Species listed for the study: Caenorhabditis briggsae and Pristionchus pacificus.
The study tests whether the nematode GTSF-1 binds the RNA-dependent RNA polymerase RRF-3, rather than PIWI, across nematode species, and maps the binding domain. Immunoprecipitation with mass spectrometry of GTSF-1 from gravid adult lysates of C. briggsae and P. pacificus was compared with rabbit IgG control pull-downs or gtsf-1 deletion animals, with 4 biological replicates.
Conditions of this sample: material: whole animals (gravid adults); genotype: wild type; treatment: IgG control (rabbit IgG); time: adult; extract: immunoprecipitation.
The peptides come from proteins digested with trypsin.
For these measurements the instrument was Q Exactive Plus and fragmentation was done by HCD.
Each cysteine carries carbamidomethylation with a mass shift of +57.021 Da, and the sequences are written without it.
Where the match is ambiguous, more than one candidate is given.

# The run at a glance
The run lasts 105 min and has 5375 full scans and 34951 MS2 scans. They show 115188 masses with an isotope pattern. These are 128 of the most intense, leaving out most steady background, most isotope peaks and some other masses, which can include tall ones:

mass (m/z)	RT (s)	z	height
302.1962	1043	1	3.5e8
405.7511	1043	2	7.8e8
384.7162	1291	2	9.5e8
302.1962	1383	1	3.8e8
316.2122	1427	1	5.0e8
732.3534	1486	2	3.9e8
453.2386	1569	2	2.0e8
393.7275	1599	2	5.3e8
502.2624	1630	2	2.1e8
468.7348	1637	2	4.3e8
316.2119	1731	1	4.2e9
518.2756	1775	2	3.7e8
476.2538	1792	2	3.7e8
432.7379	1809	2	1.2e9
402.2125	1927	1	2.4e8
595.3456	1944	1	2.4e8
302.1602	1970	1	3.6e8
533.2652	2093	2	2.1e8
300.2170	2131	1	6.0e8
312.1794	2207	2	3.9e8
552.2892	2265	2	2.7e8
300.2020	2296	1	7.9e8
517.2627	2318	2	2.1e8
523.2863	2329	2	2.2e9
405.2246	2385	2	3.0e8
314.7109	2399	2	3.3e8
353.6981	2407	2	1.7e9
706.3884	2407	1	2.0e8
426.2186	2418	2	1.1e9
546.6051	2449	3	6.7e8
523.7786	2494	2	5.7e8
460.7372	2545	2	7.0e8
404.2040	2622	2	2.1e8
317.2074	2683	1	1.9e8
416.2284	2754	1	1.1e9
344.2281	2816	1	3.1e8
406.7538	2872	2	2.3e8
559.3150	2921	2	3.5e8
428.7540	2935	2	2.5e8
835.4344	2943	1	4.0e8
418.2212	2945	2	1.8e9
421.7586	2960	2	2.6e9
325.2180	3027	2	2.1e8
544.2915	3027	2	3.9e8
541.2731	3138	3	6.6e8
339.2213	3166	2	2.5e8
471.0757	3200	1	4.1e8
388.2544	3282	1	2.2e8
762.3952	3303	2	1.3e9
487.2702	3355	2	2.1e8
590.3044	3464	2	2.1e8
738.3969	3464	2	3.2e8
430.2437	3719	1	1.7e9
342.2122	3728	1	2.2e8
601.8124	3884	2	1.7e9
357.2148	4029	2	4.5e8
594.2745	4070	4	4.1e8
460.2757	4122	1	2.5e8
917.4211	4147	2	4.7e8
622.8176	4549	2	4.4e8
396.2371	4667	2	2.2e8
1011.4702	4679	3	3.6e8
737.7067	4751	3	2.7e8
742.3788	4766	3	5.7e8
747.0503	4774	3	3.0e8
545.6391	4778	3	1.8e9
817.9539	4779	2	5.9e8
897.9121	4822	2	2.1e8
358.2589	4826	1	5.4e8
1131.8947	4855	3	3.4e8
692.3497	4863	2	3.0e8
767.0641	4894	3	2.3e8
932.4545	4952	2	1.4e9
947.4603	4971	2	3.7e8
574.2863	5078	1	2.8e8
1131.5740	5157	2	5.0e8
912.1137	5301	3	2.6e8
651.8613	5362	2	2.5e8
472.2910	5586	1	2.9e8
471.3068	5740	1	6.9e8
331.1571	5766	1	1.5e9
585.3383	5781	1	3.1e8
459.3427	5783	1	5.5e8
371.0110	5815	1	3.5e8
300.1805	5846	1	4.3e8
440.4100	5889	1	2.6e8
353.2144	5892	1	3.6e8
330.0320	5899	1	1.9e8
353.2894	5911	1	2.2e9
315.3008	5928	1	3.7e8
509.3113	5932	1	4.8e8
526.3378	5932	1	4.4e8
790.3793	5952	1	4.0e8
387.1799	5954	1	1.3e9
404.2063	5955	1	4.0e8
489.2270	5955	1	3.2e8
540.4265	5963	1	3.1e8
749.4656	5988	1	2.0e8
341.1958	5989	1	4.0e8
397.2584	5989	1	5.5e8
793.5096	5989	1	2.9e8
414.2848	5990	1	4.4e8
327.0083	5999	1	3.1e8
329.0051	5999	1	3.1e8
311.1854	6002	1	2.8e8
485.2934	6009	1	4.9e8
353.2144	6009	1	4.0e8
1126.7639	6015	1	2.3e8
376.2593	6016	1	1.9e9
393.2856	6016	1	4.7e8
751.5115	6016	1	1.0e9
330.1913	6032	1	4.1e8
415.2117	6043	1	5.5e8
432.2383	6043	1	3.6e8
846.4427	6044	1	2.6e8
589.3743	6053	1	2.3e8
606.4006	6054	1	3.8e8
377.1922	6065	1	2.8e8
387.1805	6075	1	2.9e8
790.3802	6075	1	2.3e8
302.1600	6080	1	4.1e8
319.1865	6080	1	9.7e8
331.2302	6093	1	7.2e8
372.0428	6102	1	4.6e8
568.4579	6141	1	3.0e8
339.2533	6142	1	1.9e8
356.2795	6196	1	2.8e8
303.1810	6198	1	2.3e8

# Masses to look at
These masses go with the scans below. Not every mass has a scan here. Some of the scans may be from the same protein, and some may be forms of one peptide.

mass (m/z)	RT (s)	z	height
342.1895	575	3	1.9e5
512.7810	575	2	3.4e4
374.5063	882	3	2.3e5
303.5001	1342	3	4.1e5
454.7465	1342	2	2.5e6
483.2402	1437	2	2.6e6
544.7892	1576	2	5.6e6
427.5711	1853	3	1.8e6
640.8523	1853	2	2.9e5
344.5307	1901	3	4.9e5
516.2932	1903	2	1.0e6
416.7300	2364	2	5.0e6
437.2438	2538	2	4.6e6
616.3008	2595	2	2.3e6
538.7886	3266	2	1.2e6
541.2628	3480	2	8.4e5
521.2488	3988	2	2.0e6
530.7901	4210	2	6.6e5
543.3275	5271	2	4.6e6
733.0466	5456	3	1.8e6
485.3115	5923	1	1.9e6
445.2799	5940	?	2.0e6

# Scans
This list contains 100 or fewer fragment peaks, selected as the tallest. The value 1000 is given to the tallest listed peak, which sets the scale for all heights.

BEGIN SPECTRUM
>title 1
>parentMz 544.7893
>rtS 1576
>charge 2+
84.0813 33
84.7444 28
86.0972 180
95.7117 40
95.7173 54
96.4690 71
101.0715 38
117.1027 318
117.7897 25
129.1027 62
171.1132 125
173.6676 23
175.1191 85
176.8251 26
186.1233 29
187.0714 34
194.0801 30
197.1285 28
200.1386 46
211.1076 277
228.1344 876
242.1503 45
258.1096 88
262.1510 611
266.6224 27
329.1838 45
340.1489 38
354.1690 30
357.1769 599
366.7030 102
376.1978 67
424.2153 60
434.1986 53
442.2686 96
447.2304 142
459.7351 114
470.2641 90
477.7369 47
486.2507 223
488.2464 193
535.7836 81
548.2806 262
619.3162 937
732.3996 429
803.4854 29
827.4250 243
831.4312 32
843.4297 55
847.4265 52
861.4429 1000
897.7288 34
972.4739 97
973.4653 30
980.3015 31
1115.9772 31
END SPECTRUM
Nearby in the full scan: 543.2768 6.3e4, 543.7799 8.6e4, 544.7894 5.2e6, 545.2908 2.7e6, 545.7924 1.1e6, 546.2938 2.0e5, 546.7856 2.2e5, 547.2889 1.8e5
Peak identities: imm L/I (86.10), imm Q (101.07), y(1) (175.12), a(2) (200.14), b(2)-NH3 (211.11), b(2) (228.13), internal QE (258.11), a(3) (329.18), b(3)-NH3 (340.15), b(3) (357.18), y(7)^2 (366.70), y(3) (376.20), a(4) (442.27), y(4) (447.23), b(4) (470.26), y(9)-H2O^2 (486.25), precursor-H2O^2 (535.78), y(5) (548.28), y(6) (619.32), y(7) (732.40), y(8)-H2O (843.43), y(8) (861.44), y(9)-NH3 (972.47)
ID: VQEIATASNR
Confidence: almost certain, 99%
Source protein: Ifa-1 (WBGene00093410, A0A2A6D1W1, Pristionchus pacificus)
Likely interfering peptide: LGADIGKGDSR, 2+, precursor 544.79. Ions: b(2) (171.11), b(3) (242.15), y(2) (262.15), y(4) (434.20), b(9) (827.43), y(8) (847.43)

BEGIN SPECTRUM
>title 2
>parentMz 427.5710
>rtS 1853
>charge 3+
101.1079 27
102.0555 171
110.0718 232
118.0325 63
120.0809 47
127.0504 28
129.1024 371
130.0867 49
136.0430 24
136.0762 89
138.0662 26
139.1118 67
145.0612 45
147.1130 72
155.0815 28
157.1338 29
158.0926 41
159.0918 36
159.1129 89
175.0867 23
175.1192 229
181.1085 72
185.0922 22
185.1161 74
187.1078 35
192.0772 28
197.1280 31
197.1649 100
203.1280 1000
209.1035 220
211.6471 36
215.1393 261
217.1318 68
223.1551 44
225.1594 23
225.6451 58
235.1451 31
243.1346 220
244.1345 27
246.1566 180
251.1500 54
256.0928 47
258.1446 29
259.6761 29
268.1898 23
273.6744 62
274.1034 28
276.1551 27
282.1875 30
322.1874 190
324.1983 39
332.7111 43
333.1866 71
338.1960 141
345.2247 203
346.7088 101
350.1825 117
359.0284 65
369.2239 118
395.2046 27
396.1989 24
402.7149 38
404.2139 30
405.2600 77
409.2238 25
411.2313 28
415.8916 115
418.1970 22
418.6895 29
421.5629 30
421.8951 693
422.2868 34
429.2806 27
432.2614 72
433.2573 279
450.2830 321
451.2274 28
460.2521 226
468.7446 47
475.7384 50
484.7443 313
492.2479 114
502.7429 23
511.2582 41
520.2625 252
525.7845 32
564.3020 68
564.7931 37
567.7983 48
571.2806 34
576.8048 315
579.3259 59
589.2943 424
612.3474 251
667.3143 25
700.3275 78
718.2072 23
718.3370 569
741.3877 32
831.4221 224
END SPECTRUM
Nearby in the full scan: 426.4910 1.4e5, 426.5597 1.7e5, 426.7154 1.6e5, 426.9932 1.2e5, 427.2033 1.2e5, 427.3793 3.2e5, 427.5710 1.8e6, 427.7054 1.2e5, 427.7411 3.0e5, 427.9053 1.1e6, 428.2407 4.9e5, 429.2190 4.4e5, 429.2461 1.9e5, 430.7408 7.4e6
Peak identities: a(1) (101.11), imm E (102.06), imm H (110.07), y(1)-NH3 (158.09), y(1) (175.12), internal AH-CO (181.11), internal AH (209.10), internal IE-CO (215.14), b(4)-NH3^2 (217.13), internal HI-CO (223.16), b(2)-NH3 (225.16), b(4)^2 (225.65), internal IE (243.13), y(2) (246.16), internal HI (251.15), b(5)-NH3^2 (273.67), b(5)^2 (282.19), internal IAH (322.19), b(6)-NH3^2 (338.20), y(3) (345.22), b(6)^2 (346.71), b(7)-NH3^2 (402.71), b(7)^2 (411.23), precursor-H2O^3 (421.56), precursor-NH3^3 (421.90), a(4) (422.29), b(4)-NH3 (433.26), b(4) (450.28), internal AHIE (451.23), y(4) (460.25), b(8)^2 (468.74), y(8)-H2O^2 (475.74), y(8)^2 (484.74), y(9)-H2O^2 (511.26), y(9)^2 (520.26), y(10)-H2O^2 (567.80), y(5)-H2O (571.28), y(10)^2 (576.80), y(5) (589.29), y(6)-H2O (700.33), y(6) (718.34), y(7) (831.42)
ID: KIAHIEEDVAR
Confidence: almost certain, 99%
Source protein: Ifa-1 (WBGene00093410, A0A2A6D1W1, Pristionchus pacificus)

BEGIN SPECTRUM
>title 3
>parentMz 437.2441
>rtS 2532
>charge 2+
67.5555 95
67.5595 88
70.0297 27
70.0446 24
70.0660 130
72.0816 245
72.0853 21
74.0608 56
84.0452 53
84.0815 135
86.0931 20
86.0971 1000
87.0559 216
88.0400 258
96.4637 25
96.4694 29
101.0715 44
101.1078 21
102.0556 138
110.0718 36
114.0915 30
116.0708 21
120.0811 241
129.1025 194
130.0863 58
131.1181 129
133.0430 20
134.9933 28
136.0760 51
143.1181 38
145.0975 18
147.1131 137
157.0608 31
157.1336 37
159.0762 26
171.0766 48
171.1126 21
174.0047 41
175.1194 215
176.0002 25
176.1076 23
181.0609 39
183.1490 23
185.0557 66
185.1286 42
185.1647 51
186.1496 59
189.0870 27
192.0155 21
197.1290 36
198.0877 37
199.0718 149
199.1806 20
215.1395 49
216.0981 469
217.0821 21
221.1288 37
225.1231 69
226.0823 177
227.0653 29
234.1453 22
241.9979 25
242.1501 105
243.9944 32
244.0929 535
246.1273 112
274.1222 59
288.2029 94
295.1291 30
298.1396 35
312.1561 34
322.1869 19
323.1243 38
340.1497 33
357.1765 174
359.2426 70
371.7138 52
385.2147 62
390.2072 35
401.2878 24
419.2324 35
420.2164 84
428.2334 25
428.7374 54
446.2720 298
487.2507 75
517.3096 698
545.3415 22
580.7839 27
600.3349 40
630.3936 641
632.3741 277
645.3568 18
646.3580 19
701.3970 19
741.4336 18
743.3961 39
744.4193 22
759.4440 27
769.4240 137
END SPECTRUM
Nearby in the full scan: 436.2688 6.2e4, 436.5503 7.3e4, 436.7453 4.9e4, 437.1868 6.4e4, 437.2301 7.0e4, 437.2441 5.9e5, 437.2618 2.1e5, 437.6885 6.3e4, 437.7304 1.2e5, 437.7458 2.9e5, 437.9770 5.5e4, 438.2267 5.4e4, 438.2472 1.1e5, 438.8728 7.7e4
Peak identities: imm E-H2O (84.05), imm L/I (86.10), a(1) (87.06), imm E (102.06), internal LA-CO (157.13), internal AS (159.08), y(1) (175.12), internal LA (185.13), a(2) (216.10), b(2)-H2O (226.08), b(2)-NH3 (227.07), b(2) (244.09), y(2) (288.20), b(3)-NH3 (340.15), b(3) (357.18), y(3) (359.24), precursor-H2O^2 (428.23), y(4) (446.27), y(5) (517.31), y(6) (630.39)
ID: NELASAIR
Confidence: almost certain, 99%
Source protein: Ifa-1 (WBGene00093410, A0A2A6D1W1, Pristionchus pacificus)

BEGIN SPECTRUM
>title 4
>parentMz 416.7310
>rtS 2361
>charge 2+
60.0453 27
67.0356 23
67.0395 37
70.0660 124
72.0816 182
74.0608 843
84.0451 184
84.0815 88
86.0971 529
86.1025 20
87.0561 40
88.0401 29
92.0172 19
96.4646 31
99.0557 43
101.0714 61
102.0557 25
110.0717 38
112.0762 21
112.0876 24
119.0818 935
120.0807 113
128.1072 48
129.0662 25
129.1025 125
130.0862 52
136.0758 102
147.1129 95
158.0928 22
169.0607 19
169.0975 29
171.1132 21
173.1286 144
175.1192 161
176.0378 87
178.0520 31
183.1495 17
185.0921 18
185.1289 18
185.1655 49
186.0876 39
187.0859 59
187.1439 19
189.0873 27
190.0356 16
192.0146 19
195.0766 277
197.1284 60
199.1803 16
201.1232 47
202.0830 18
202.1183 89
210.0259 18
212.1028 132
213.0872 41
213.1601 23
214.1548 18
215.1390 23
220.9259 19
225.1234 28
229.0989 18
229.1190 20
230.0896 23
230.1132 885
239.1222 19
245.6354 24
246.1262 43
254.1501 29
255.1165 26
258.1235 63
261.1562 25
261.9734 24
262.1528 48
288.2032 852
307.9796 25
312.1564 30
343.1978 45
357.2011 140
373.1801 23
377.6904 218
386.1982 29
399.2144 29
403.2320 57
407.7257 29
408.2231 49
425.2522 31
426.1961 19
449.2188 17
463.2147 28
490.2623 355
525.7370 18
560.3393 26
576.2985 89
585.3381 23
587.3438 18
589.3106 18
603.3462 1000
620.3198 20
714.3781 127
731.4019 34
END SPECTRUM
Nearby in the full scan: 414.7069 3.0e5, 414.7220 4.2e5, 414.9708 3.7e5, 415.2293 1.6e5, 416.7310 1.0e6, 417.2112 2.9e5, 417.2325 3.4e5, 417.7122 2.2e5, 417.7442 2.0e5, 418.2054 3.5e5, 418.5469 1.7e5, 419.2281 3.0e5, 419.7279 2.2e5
Peak identities: imm S (60.05), a(1) (74.06), imm Q-NH3 (84.05), imm L/I (86.10), imm D (88.04), imm Q (101.07), imm R-NH3 (112.09), y(1)-NH3 (158.09), internal LS-CO (173.13), y(1) (175.12), internal LS (201.12), a(2) (202.12), b(2)-H2O (212.10), b(2)-NH3 (213.09), internal DL (229.12), b(2) (230.11), y(4)^2 (245.64), y(2) (288.20), b(3) (343.20), y(6)-H2O^2 (357.20), y(3) (403.23), precursor-H2O^2 (407.73), y(4) (490.26), y(5)-H2O (585.34), y(5) (603.35), y(6)-NH3 (714.38), y(6) (731.40)
ID: TQLSDLR
Confidence: almost certain, 99%
Source protein: Ifa-1 (WBGene00093410, A0A2A6D1W1, Pristionchus pacificus)

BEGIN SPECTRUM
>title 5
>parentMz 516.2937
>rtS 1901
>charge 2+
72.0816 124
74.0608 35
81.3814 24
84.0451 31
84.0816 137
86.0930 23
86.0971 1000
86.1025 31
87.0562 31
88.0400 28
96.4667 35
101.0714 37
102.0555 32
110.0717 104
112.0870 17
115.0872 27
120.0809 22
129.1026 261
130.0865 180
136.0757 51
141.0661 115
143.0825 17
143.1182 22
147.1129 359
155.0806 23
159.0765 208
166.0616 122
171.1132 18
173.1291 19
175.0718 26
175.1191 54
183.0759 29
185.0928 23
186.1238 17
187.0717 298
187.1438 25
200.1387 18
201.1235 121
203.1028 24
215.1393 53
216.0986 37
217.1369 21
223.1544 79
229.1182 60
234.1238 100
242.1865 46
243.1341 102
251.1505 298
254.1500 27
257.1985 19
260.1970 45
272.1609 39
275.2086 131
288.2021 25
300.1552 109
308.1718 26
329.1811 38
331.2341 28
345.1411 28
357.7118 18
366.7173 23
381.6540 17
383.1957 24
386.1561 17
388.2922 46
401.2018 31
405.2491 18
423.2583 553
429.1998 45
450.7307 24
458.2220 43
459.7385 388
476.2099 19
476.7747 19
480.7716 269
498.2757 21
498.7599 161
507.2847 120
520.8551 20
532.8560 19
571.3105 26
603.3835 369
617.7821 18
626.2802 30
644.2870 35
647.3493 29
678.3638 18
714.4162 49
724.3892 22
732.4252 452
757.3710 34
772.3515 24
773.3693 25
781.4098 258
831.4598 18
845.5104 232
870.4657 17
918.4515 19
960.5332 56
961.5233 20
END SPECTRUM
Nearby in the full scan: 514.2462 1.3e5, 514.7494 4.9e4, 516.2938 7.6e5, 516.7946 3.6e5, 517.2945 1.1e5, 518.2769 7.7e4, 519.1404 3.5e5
Peak identities: imm E-H2O (84.05), imm K-NH3 (84.08), imm L/I (86.10), imm D (88.04), imm Q (101.07), imm E (102.06), y(1)-H2O (129.10), y(1)-NH3 (130.09), y(1) (147.11), a(2) (159.08), b(2) (187.07), internal DL-CO (201.12), internal LE-CO (215.14), internal SQ (216.10), internal DL (229.12), internal IK (242.19), internal LE (243.13), y(2)-H2O (257.20), a(3) (272.16), y(2) (275.21), b(3) (300.16), internal SQI (329.18), internal ESQ (345.14), y(6)-H2O^2 (357.71), y(6)^2 (366.72), y(3) (388.29), a(4) (401.20), y(7)^2 (423.26), b(4) (429.20), internal LESQ (458.22), y(8)^2 (480.77), precursor-H2O^2 (507.28), y(5) (603.38), b(6)-H2O (626.28), b(6) (644.29), y(6)-H2O (714.42), y(6) (732.43), b(7) (757.37), y(7) (845.51), y(8) (960.53)
ID: ADLESQIKK
Confidence: highly likely, 90%
Source protein: Ifa-1 (WBGene00093410, A0A2A6D1W1, Pristionchus pacificus)

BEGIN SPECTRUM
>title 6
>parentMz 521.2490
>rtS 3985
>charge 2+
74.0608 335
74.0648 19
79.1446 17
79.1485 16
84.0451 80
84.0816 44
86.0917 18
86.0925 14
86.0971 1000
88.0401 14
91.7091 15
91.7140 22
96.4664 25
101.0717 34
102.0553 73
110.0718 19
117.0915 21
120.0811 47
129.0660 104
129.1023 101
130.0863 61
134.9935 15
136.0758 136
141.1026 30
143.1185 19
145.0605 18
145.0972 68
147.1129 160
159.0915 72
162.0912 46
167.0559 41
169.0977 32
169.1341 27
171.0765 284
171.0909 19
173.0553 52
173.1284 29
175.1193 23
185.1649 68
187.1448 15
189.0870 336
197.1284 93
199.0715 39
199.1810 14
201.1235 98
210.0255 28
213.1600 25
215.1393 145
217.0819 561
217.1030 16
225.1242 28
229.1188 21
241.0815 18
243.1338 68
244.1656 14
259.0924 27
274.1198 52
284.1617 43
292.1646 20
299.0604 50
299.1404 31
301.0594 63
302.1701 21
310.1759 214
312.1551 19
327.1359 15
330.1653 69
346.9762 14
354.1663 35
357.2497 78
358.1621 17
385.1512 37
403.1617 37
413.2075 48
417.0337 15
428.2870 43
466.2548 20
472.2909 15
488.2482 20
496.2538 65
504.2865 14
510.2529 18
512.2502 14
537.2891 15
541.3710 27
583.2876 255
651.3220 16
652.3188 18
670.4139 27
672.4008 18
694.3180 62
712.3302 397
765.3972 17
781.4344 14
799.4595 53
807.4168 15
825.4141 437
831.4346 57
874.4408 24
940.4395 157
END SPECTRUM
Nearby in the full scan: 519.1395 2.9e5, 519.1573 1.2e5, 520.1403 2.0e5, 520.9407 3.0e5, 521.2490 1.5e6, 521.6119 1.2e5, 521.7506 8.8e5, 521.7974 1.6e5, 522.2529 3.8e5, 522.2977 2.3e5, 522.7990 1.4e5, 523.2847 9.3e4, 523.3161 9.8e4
Peak identities: a(1) (74.06), imm E-H2O (84.05), imm K-NH3 (84.08), imm L/I (86.10), imm D (88.04), imm E (102.06), y(1)-H2O (129.10), y(1)-NH3 (130.09), imm Y (136.08), y(1) (147.11), imm W (159.09), a(2) (189.09), b(2)-H2O (199.07), internal DI-CO (201.12), internal IE-CO (215.14), b(2) (217.08), internal IE-H2O (225.12), internal DI (229.12), internal IE (243.13), internal SW (274.12), y(2)-H2O (292.16), a(3) (302.17), y(2) (310.18), b(3)-H2O (312.16), b(3) (330.17), internal DIE (358.16), internal ESW-H2O (385.15), internal ESW (403.16), y(6)^2 (413.21), y(3) (496.25), y(4) (583.29), y(5)-H2O (694.32), y(5) (712.33), y(6) (825.41), y(7) (940.44)
ID: TDIESWYK
Confidence: almost certain, 99%
Source protein: Ifa-1 (WBGene00093410, A0A2A6D1W1, Pristionchus pacificus)

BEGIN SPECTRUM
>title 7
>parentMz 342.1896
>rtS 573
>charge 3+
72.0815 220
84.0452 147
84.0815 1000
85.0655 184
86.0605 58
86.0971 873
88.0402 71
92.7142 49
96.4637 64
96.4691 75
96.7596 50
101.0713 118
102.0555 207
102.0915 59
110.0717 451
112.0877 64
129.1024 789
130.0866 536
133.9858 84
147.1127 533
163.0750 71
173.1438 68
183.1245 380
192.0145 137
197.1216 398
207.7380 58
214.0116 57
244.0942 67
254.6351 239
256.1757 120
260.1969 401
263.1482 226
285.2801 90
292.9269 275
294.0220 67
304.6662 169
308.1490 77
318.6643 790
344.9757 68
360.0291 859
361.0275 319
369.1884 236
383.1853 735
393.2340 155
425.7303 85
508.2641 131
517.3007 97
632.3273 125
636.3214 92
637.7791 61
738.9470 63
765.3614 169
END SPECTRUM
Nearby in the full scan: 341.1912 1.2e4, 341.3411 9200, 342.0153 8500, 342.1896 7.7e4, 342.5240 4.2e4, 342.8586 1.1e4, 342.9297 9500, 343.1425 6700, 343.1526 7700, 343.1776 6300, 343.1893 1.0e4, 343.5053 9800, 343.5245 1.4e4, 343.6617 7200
Peak identities: imm V (72.08), imm E-H2O (84.05), imm K-NH3 (84.08), imm L/I (86.10), imm D (88.04), imm Q (101.07), imm E (102.06), imm H (110.07), imm R-NH3 (112.09), y(1)-H2O (129.10), y(1)-NH3 (130.09), y(1) (147.11), b(3)^2 (197.12), internal DQ (244.09), b(4)^2 (254.64), b(2) (256.18), y(2) (260.20), y(5)-NH3^2 (308.15), b(5)^2 (318.66), b(6)^2 (383.19), b(3) (393.23), b(4) (508.26), y(4) (517.30), y(5) (632.33), b(5) (636.32), b(6) (765.36)
ID: RVHDQEIK
Confidence: almost certain, 99%
Source protein: Ifa-1 (WBGene00093410, A0A2A6D1W1, Pristionchus pacificus)

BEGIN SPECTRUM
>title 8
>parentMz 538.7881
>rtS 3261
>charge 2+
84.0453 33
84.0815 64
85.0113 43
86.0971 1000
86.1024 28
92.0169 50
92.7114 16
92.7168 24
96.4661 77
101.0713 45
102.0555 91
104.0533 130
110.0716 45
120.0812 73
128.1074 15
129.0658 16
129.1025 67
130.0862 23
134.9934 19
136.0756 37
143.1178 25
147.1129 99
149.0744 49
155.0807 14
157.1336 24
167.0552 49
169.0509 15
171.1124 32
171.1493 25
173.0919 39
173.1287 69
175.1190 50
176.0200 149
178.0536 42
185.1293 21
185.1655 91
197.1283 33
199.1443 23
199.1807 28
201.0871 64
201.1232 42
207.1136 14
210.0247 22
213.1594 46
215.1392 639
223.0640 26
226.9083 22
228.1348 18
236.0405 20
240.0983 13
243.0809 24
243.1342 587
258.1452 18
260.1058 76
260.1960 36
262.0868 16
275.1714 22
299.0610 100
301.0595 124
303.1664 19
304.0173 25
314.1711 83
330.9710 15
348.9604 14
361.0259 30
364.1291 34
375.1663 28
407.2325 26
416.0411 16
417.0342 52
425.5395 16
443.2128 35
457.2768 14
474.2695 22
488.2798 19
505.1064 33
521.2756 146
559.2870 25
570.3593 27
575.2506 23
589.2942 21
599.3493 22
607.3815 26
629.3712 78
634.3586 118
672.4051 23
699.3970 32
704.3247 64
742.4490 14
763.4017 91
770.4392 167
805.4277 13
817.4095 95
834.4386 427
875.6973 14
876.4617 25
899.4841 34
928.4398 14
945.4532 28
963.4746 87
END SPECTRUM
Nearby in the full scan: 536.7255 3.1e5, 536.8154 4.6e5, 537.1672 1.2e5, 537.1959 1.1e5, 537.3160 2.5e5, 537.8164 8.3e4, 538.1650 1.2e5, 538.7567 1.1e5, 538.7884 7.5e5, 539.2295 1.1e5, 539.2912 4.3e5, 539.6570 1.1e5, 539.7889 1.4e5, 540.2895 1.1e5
Peak identities: imm E-H2O (84.05), imm K-NH3 (84.08), imm L/I (86.10), imm E (102.06), imm M (104.05), y(1)-H2O (129.10), y(1)-NH3 (130.09), y(1) (147.11), internal EA-CO (173.09), internal EA (201.09), a(2) (215.14), internal IN (228.13), b(2) (243.13), y(2) (260.20), internal NM[Oxidation] (262.09), b(3) (314.17), y(3) (407.23), b(4) (443.21), y(4)-CH4SO (457.28), y(4) (521.28), y(5)-CH4SO (570.36), y(5) (634.36), y(6) (763.40), y(7)-CH4SO (770.44), y(7)-NH3 (817.41), y(7) (834.44), y(8)-CH4SO (899.48), y(8) (963.47)
ID: LEAEINM[Oxidation]LK
Confidence: almost certain, 99%
Source protein: Ifa-1 (WBGene00093410, A0A2A6D1W1, Pristionchus pacificus)

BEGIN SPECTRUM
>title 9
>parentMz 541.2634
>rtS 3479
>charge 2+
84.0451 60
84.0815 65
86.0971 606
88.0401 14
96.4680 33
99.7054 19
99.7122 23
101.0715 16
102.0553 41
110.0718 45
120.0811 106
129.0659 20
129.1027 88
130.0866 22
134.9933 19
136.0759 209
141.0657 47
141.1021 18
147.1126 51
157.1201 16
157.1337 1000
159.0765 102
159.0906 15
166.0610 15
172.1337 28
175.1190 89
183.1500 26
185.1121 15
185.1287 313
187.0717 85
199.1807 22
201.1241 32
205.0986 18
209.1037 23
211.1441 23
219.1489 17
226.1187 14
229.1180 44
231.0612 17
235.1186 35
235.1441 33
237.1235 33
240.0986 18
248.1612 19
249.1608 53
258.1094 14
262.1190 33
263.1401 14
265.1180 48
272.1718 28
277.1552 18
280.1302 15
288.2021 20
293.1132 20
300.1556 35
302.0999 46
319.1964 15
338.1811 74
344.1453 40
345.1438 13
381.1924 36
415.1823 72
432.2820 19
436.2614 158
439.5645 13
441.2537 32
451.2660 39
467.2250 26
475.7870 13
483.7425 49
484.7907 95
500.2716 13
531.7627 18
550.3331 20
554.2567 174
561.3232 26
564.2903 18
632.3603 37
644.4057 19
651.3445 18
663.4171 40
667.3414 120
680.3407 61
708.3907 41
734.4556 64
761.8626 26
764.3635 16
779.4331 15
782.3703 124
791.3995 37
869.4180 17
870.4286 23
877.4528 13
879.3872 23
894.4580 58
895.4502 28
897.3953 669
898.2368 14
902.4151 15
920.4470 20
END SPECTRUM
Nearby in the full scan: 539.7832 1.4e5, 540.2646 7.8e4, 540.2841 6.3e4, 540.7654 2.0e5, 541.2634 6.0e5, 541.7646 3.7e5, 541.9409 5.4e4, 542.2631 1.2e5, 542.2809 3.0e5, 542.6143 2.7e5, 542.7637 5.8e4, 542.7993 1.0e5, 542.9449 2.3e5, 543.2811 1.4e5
Peak identities: imm E-H2O (84.05), imm L/I (86.10), imm D (88.04), imm E (102.06), imm Y (136.08), a(2) (157.13), y(1) (175.12), b(2) (185.13), internal LS (201.12), internal ID (229.12), internal DD (231.06), internal EY-CO (265.12), internal EY (293.11), b(3) (300.16), y(2) (338.18), internal IDD (344.15), b(4) (415.18), y(3) (467.23), y(4) (554.26), y(5) (667.34), y(6)-H2O (764.36), y(6) (782.37), y(7)-H2O (879.39), y(7) (897.40)
ID: AIDDLSEYR
Confidence: almost certain, 99%
Source protein: Ifa-1 (WBGene00093410, A0A2A6D1W1, Pristionchus pacificus)

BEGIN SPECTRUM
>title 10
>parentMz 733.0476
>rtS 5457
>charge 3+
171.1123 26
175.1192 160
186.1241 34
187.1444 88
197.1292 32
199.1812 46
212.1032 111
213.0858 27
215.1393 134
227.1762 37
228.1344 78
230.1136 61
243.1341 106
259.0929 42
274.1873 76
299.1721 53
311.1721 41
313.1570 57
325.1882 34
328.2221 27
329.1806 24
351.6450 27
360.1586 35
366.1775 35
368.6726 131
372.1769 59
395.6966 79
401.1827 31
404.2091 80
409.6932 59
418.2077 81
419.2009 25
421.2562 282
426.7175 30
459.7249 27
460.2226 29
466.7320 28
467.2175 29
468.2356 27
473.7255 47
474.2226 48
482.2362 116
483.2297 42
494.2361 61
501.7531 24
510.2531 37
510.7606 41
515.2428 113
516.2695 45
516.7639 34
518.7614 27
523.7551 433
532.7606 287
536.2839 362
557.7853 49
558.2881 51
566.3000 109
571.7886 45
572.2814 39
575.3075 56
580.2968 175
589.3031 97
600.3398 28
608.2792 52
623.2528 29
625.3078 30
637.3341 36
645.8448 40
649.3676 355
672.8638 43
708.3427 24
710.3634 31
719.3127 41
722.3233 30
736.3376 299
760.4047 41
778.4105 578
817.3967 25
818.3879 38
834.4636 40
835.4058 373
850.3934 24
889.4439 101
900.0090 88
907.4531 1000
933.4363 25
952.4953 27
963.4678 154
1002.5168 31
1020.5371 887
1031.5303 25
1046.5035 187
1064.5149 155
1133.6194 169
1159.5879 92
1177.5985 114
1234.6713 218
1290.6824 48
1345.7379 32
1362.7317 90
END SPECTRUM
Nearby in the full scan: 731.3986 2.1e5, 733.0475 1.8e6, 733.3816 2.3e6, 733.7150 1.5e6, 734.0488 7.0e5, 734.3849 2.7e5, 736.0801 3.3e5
Peak identities: y(1) (175.12), internal TL-CO (187.14), internal TL-H2O (197.13), internal LL-CO (199.18), internal QT-H2O (212.10), internal TL (215.14), internal LL (227.18), internal QV (228.13), internal QT (230.11), internal LE (243.13), internal EE (259.09), y(2) (274.19), internal VQT-H2O (311.17), y(5)^2 (325.19), internal TLL (328.22), internal VQT (329.18), b(6)-NH3^2 (360.16), b(3) (366.18), b(6)^2 (368.67), internal LEE (372.18), b(7)-NH3^2 (409.69), b(7)^2 (418.21), y(3) (421.26), b(8)-NH3^2 (473.73), b(8)-NH3^2 iso1 (474.22), b(8)^2 (482.24), b(4) (494.24), b(9)-H2O^2 (523.76), b(9)^2 (532.76), y(4) (536.28), b(10)-H2O^2 (580.30), b(10)^2 (589.30), b(5) (608.28), b(11)-NH3^2 (637.33), b(11)^2 (645.84), y(5) (649.37), y(11)-H2O^2 (672.86), a(6) (708.34), b(12)^2 (710.36), b(6)-NH3 (719.31), b(6) (736.34), y(6)-H2O (760.40), y(6) (778.41), b(7)-H2O (817.40), b(7)-NH3 (818.39), b(7) (835.41), y(7)-H2O (889.44), y(7) (907.45), b(8) (963.47), y(8) (1020.54), b(9)-H2O (1046.50), b(9) (1064.51), y(9) (1133.62), b(10)-H2O (1159.59), b(10) (1177.60), y(10) (1234.67), b(11) (1290.68), y(11) (1362.73)
ID: IDHQNQVQTLLEEIDFVR
Confidence: almost certain, 99%
Source protein: Ifa-1 (WBGene00093410, A0A2A6D1W1, Pristionchus pacificus)

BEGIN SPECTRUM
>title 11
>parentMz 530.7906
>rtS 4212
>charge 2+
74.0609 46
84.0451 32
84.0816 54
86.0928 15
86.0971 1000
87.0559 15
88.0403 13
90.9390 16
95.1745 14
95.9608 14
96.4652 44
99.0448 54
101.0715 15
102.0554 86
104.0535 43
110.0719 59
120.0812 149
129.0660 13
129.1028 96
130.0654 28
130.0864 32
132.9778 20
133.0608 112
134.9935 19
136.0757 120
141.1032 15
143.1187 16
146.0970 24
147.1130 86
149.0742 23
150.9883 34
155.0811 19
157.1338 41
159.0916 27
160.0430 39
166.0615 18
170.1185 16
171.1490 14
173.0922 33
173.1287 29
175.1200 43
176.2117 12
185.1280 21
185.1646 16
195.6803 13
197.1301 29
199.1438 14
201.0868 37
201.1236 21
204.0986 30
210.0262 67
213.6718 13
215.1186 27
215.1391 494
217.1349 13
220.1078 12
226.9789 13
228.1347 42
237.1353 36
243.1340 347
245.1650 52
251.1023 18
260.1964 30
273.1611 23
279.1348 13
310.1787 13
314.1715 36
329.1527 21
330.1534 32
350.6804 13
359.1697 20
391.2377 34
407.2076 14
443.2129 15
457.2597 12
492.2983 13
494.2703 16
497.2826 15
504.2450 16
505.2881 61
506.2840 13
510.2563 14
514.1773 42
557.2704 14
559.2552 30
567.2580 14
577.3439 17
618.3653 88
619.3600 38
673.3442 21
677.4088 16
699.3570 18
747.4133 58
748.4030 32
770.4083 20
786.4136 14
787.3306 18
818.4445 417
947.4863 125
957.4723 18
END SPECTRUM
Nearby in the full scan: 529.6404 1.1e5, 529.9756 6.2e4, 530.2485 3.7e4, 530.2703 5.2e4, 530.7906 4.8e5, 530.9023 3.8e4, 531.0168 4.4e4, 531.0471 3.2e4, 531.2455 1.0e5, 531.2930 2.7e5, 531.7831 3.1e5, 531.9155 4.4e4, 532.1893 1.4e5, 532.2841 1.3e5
Compared with scan 8, the neutral mass is about 15.99 Da lighter. Recurring here: that scan's b(2), b(3), b(4), y(1) and y(2). Shifted by that mass: scan 8's y(3) to 391.24, y(5) to 618.37, y(6) to 747.41, y(7) to 818.44, y(8) to 947.49.
Peak identities: imm E-H2O (84.05), imm K-NH3 (84.08), imm L/I (86.10), imm N (87.06), imm E (102.06), imm M (104.05), y(1)-H2O (129.10), y(1)-NH3 (130.09), y(1) (147.11), internal EA-CO (173.09), internal EA (201.09), a(2) (215.14), internal IN (228.13), b(2) (243.13), y(2) (260.20), b(3) (314.17), y(3) (391.24), b(4) (443.21), y(5) (618.37), y(6) (747.41), y(7) (818.44), y(8) (947.49)
ID: LEAEINMLK
Confidence: almost certain, 99%
Source protein: Ifa-1 (WBGene00093410, A0A2A6D1W1, Pristionchus pacificus)

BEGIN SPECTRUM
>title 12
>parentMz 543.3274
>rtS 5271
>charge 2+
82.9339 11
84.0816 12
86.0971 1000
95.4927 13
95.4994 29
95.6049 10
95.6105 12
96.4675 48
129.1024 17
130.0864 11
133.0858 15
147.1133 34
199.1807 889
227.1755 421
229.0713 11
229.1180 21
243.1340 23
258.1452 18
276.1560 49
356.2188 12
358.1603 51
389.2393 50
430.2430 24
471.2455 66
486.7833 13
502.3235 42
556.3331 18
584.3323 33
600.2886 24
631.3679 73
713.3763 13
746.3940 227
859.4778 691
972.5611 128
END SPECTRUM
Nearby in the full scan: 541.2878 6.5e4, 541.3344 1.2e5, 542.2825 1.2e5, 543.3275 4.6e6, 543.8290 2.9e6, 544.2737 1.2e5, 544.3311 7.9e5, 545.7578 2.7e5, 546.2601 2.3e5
Peak identities: imm K-NH3 (84.08), imm L/I (86.10), y(1)-H2O (129.10), y(1)-NH3 (130.09), y(1) (147.11), a(2) (199.18), b(2) (227.18), internal LD (229.12), internal EL (243.13), y(2)-H2O (258.15), y(2) (276.16), internal ELL (356.22), internal LDE (358.16), y(3) (389.24), y(7)^2 (430.24), internal LLDE (471.25), y(8)^2 (486.78), y(4) (502.32), a(5) (556.33), b(5) (584.33), y(5) (631.37), y(6) (746.39), y(7) (859.48), y(8) (972.56)
ID: LLLDELLEK
Confidence: almost certain, 99%
Source protein: Ifa-1 (WBGene00093410, A0A2A6D1W1, Pristionchus pacificus)

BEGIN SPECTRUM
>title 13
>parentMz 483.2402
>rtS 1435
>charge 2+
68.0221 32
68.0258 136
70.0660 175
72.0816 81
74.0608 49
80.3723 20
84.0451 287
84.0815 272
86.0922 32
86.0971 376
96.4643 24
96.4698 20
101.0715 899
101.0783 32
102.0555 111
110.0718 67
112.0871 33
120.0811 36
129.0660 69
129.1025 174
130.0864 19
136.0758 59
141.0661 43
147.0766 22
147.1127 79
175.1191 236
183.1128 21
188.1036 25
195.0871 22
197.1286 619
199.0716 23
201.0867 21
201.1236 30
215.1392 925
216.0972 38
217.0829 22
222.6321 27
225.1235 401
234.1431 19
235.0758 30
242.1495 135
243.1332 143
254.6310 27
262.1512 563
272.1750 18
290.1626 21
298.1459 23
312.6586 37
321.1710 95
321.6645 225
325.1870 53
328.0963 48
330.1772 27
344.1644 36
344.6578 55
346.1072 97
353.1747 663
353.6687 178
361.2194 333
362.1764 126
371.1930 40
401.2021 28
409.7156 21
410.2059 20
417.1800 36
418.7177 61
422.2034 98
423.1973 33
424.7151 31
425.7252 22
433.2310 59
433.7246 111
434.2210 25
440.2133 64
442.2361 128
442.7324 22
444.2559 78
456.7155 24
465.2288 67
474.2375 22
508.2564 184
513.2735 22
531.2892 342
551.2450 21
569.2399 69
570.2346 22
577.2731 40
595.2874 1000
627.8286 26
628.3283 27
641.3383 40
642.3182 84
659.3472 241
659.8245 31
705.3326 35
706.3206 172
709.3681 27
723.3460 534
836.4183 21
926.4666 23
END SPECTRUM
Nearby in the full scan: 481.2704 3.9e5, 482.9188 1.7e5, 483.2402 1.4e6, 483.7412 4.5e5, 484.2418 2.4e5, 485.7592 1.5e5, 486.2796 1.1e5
Peak identities: imm V (72.08), imm E-H2O (84.05), imm L/I (86.10), imm Q (101.07), a(1) (102.06), imm R-NH3 (112.09), y(1) (175.12), internal QS-CO (188.10), a(2) (215.14), internal QS (216.10), y(4)-CH4SO^2 (222.63), b(2)-H2O (225.12), internal SM[Oxidation] (235.08), internal LQ (242.15), b(2) (243.13), y(4)^2 (254.63), y(2) (262.15), y(5)^2 (298.15), y(6)-CH4SO^2 (330.18), y(6)-H2O^2 (353.17), y(3) (361.22), y(6)^2 (362.18), b(3) (371.19), y(7)-H2O^2 (409.72), y(7)-NH3^2 (410.21), y(7)^2 (418.72), b(4)-H2O (440.21), y(4)-CH4SO (444.26), precursor-H2O^2 (474.24), y(4) (508.26), y(5)-CH4SO (531.29), y(5)-H2O (577.27), y(5) (595.29), y(6)-CH4SO (659.35), y(6)-H2O (705.33), y(6)-NH3 (706.32), y(6) (723.35)
ID: ELQSM[Oxidation]VSR
Confidence: almost certain, 99%
Source protein: Ifa-1 (WBGene00093410, A0A2A6D1W1, Pristionchus pacificus)

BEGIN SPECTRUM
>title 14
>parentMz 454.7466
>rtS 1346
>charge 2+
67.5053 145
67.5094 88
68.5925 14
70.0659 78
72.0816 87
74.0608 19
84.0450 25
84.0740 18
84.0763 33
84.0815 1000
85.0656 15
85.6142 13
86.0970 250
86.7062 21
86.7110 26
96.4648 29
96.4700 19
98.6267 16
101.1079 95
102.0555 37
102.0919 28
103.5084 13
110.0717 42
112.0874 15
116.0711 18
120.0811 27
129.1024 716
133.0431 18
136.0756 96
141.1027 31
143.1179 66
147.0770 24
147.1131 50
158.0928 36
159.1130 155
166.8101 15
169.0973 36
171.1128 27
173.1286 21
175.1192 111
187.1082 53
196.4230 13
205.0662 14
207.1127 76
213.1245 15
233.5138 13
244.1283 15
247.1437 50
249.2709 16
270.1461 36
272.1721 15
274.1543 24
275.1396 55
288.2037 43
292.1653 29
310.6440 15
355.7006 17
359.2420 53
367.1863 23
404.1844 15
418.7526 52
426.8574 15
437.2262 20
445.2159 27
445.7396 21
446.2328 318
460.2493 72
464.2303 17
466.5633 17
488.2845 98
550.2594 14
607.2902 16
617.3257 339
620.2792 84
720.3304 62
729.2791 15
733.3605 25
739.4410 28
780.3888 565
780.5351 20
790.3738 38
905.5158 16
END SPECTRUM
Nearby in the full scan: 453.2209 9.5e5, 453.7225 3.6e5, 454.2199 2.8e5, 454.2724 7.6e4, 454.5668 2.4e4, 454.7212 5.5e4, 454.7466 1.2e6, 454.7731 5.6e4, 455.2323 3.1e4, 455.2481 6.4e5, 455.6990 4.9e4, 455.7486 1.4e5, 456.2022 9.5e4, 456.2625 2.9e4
Peak identities: imm E-H2O (84.05), imm K-NH3 (84.08), imm L/I (86.10), a(1) (101.11), imm E (102.06), imm R-NH3 (112.09), imm Y (136.08), y(1)-NH3 (158.09), y(1) (175.12), b(2)-H2O (274.15), b(2)-NH3 (275.14), y(2) (288.20), b(2) (292.17), y(3) (359.24), b(3)-NH3 (404.18), precursor-H2O^2 (445.74), precursor-NH3^2 (446.23), y(4) (488.28), y(5) (617.33), y(6) (780.39)
ID: KYEEALR
Confidence: almost certain, 99%
Source protein: Ifa-1 (WBGene00093410, A0A2A6D1W1, Pristionchus pacificus)

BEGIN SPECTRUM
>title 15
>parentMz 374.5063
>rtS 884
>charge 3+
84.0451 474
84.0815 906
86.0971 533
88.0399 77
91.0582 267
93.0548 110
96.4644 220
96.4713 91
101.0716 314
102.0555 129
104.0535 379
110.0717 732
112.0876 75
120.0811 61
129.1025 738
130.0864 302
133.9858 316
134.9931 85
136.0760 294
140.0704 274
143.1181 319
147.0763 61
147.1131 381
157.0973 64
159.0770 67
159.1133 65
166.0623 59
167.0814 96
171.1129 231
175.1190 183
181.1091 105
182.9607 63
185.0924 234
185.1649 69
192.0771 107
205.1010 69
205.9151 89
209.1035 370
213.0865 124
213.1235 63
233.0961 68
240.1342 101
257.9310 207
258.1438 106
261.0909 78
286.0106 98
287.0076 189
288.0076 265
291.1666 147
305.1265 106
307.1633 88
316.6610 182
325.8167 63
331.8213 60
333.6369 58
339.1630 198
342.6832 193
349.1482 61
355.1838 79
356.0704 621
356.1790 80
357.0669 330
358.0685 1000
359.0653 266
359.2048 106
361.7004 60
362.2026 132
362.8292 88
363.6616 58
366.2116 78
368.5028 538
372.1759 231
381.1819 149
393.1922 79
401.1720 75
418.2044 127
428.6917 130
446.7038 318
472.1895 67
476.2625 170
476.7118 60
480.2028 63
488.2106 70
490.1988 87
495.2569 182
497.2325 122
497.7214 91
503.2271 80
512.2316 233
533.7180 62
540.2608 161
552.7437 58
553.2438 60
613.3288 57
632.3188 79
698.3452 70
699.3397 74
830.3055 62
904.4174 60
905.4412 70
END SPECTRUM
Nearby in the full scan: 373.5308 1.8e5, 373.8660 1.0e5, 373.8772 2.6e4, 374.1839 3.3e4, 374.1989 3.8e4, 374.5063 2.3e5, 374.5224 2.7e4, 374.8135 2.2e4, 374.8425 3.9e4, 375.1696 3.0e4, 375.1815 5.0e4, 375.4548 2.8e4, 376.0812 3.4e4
Peak identities: imm E-H2O (84.05), imm K-NH3 (84.08), a(1) (101.07), imm E (102.06), imm M (104.05), imm H (110.07), y(1)-H2O (129.10), y(1)-NH3 (130.09), imm Y (136.08), y(1) (147.11), b(2)-NH3 (213.09), y(2)-NH3 (258.14), b(5)-H2O^2 (305.13), y(5)^2 (316.66), y(8)^3 (331.82), b(6)-H2O^2 (333.64), precursor-H2O^3 (368.50), y(6)-H2O^2 (372.18), y(6)^2 (381.18), y(7)^2 (446.70), b(4)-H2O (472.19), b(8)^2 (488.21), b(4) (490.20), y(4) (495.26), y(8)^2 (497.23), y(5) (632.32), b(7)-NH3 (830.31)
ID: QTMEHGYQK
Confidence: highly likely, 90%
Source protein: Ifa-1 (WBGene00093410, A0A2A6D1W1, Pristionchus pacificus)

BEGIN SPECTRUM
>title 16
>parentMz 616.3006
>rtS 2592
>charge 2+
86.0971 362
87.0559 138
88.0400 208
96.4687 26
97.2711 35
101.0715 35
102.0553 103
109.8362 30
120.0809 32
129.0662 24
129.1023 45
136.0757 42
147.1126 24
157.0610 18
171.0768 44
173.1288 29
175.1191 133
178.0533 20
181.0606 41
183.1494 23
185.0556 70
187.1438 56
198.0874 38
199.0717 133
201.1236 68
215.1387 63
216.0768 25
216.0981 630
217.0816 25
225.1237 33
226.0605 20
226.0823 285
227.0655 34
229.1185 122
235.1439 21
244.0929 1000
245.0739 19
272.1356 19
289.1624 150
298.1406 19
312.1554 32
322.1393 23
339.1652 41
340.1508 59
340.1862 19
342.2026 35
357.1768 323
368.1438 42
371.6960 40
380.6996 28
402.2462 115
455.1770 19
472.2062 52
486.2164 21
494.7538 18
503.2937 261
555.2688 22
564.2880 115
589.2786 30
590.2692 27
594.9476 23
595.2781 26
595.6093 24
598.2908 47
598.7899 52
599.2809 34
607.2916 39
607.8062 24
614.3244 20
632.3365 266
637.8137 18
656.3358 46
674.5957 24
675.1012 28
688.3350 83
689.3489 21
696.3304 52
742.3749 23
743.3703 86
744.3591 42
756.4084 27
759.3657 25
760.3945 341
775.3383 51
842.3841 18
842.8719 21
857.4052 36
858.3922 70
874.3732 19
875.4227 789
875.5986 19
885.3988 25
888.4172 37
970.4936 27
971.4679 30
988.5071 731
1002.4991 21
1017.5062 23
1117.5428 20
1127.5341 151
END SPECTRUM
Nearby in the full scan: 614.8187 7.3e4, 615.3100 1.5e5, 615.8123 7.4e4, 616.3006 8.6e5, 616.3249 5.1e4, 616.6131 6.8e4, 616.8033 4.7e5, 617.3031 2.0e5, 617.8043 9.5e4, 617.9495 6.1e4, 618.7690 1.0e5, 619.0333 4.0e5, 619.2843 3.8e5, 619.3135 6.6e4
Peak identities: imm L/I (86.10), a(1) (87.06), imm D (88.04), imm Q (101.07), imm E (102.06), y(1) (175.12), internal TL-CO (187.14), internal LD-CO (201.12), internal TL (215.14), a(2) (216.10), b(2)-H2O (226.08), b(2)-NH3 (227.07), internal LD (229.12), b(2) (244.09), y(2)-NH3 (272.14), y(2) (289.16), b(3)-H2O (339.17), b(3)-NH3 (340.15), b(3) (357.18), y(6)-H2O^2 (371.70), y(6)^2 (380.70), y(3) (402.25), b(4)-NH3 (455.18), b(4) (472.21), internal ELDQ (486.22), y(8)^2 (494.75), y(4) (503.29), precursor-H2O^2 (607.29), y(5)-H2O (614.32), y(5) (632.34), y(6)-NH3 (743.37), y(6) (760.39), y(7)-H2O (857.41), y(7)-NH3 (858.39), y(7) (875.42), y(8)-H2O (970.49), y(8) (988.51), y(9) (1117.54)
ID: NELDQETLNR
Confidence: almost certain, 99%
Source protein: Ifa-1 (WBGene00093410, A0A2A6D1W1, Pristionchus pacificus)

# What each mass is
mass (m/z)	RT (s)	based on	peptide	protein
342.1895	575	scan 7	RVHDQEIK	Ifa-1 (A0A2A6D1W1)
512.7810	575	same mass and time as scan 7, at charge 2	RVHDQEIK	Ifa-1 (A0A2A6D1W1)
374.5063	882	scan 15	QTMEHGYQK	Ifa-1 (A0A2A6D1W1)
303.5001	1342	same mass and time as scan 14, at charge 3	KYEEALR	Ifa-1 (A0A2A6D1W1)
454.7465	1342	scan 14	KYEEALR	Ifa-1 (A0A2A6D1W1)
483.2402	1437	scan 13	ELQSM[Oxidation]VSR	Ifa-1 (A0A2A6D1W1)
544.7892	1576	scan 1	VQEIATASNR	Ifa-1 (A0A2A6D1W1)
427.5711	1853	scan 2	KIAHIEEDVAR	Ifa-1 (A0A2A6D1W1)
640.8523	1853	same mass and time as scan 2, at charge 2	KIAHIEEDVAR	Ifa-1 (A0A2A6D1W1)
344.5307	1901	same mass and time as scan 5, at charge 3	ADLESQIKK	Ifa-1 (A0A2A6D1W1)
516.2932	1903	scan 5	ADLESQIKK	Ifa-1 (A0A2A6D1W1)
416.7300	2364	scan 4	TQLSDLR	Ifa-1 (A0A2A6D1W1)
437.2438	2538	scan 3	NELASAIR	Ifa-1 (A0A2A6D1W1)
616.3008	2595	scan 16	NELDQETLNR	Ifa-1 (A0A2A6D1W1)
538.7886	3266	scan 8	LEAEINM[Oxidation]LK	Ifa-1 (A0A2A6D1W1)
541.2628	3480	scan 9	AIDDLSEYR	Ifa-1 (A0A2A6D1W1)
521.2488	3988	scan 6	TDIESWYK	Ifa-1 (A0A2A6D1W1)
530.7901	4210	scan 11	LEAEINMLK	Ifa-1 (A0A2A6D1W1)
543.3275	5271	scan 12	LLLDELLEK	Ifa-1 (A0A2A6D1W1)
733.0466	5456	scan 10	IDHQNQVQTLLEEIDFVR	Ifa-1 (A0A2A6D1W1)
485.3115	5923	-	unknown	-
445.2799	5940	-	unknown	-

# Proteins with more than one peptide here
- Scans 1, 2, 3, 4, 5, 6, 7, 8, 9, 10, 11, 12, 13, 14, 15 and 16: 15 peptides of Ifa-1 (WBGene00093410, A0A2A6D1W1, Pristionchus pacificus). These scans cover residues 1119-1136, 1138-1144, 1151-1159, 1163-1171, 1173-1183, 1200-1243, 1255-1262, 1277-1284, 1287-1305 and 1313-1319 of its 1556 residues.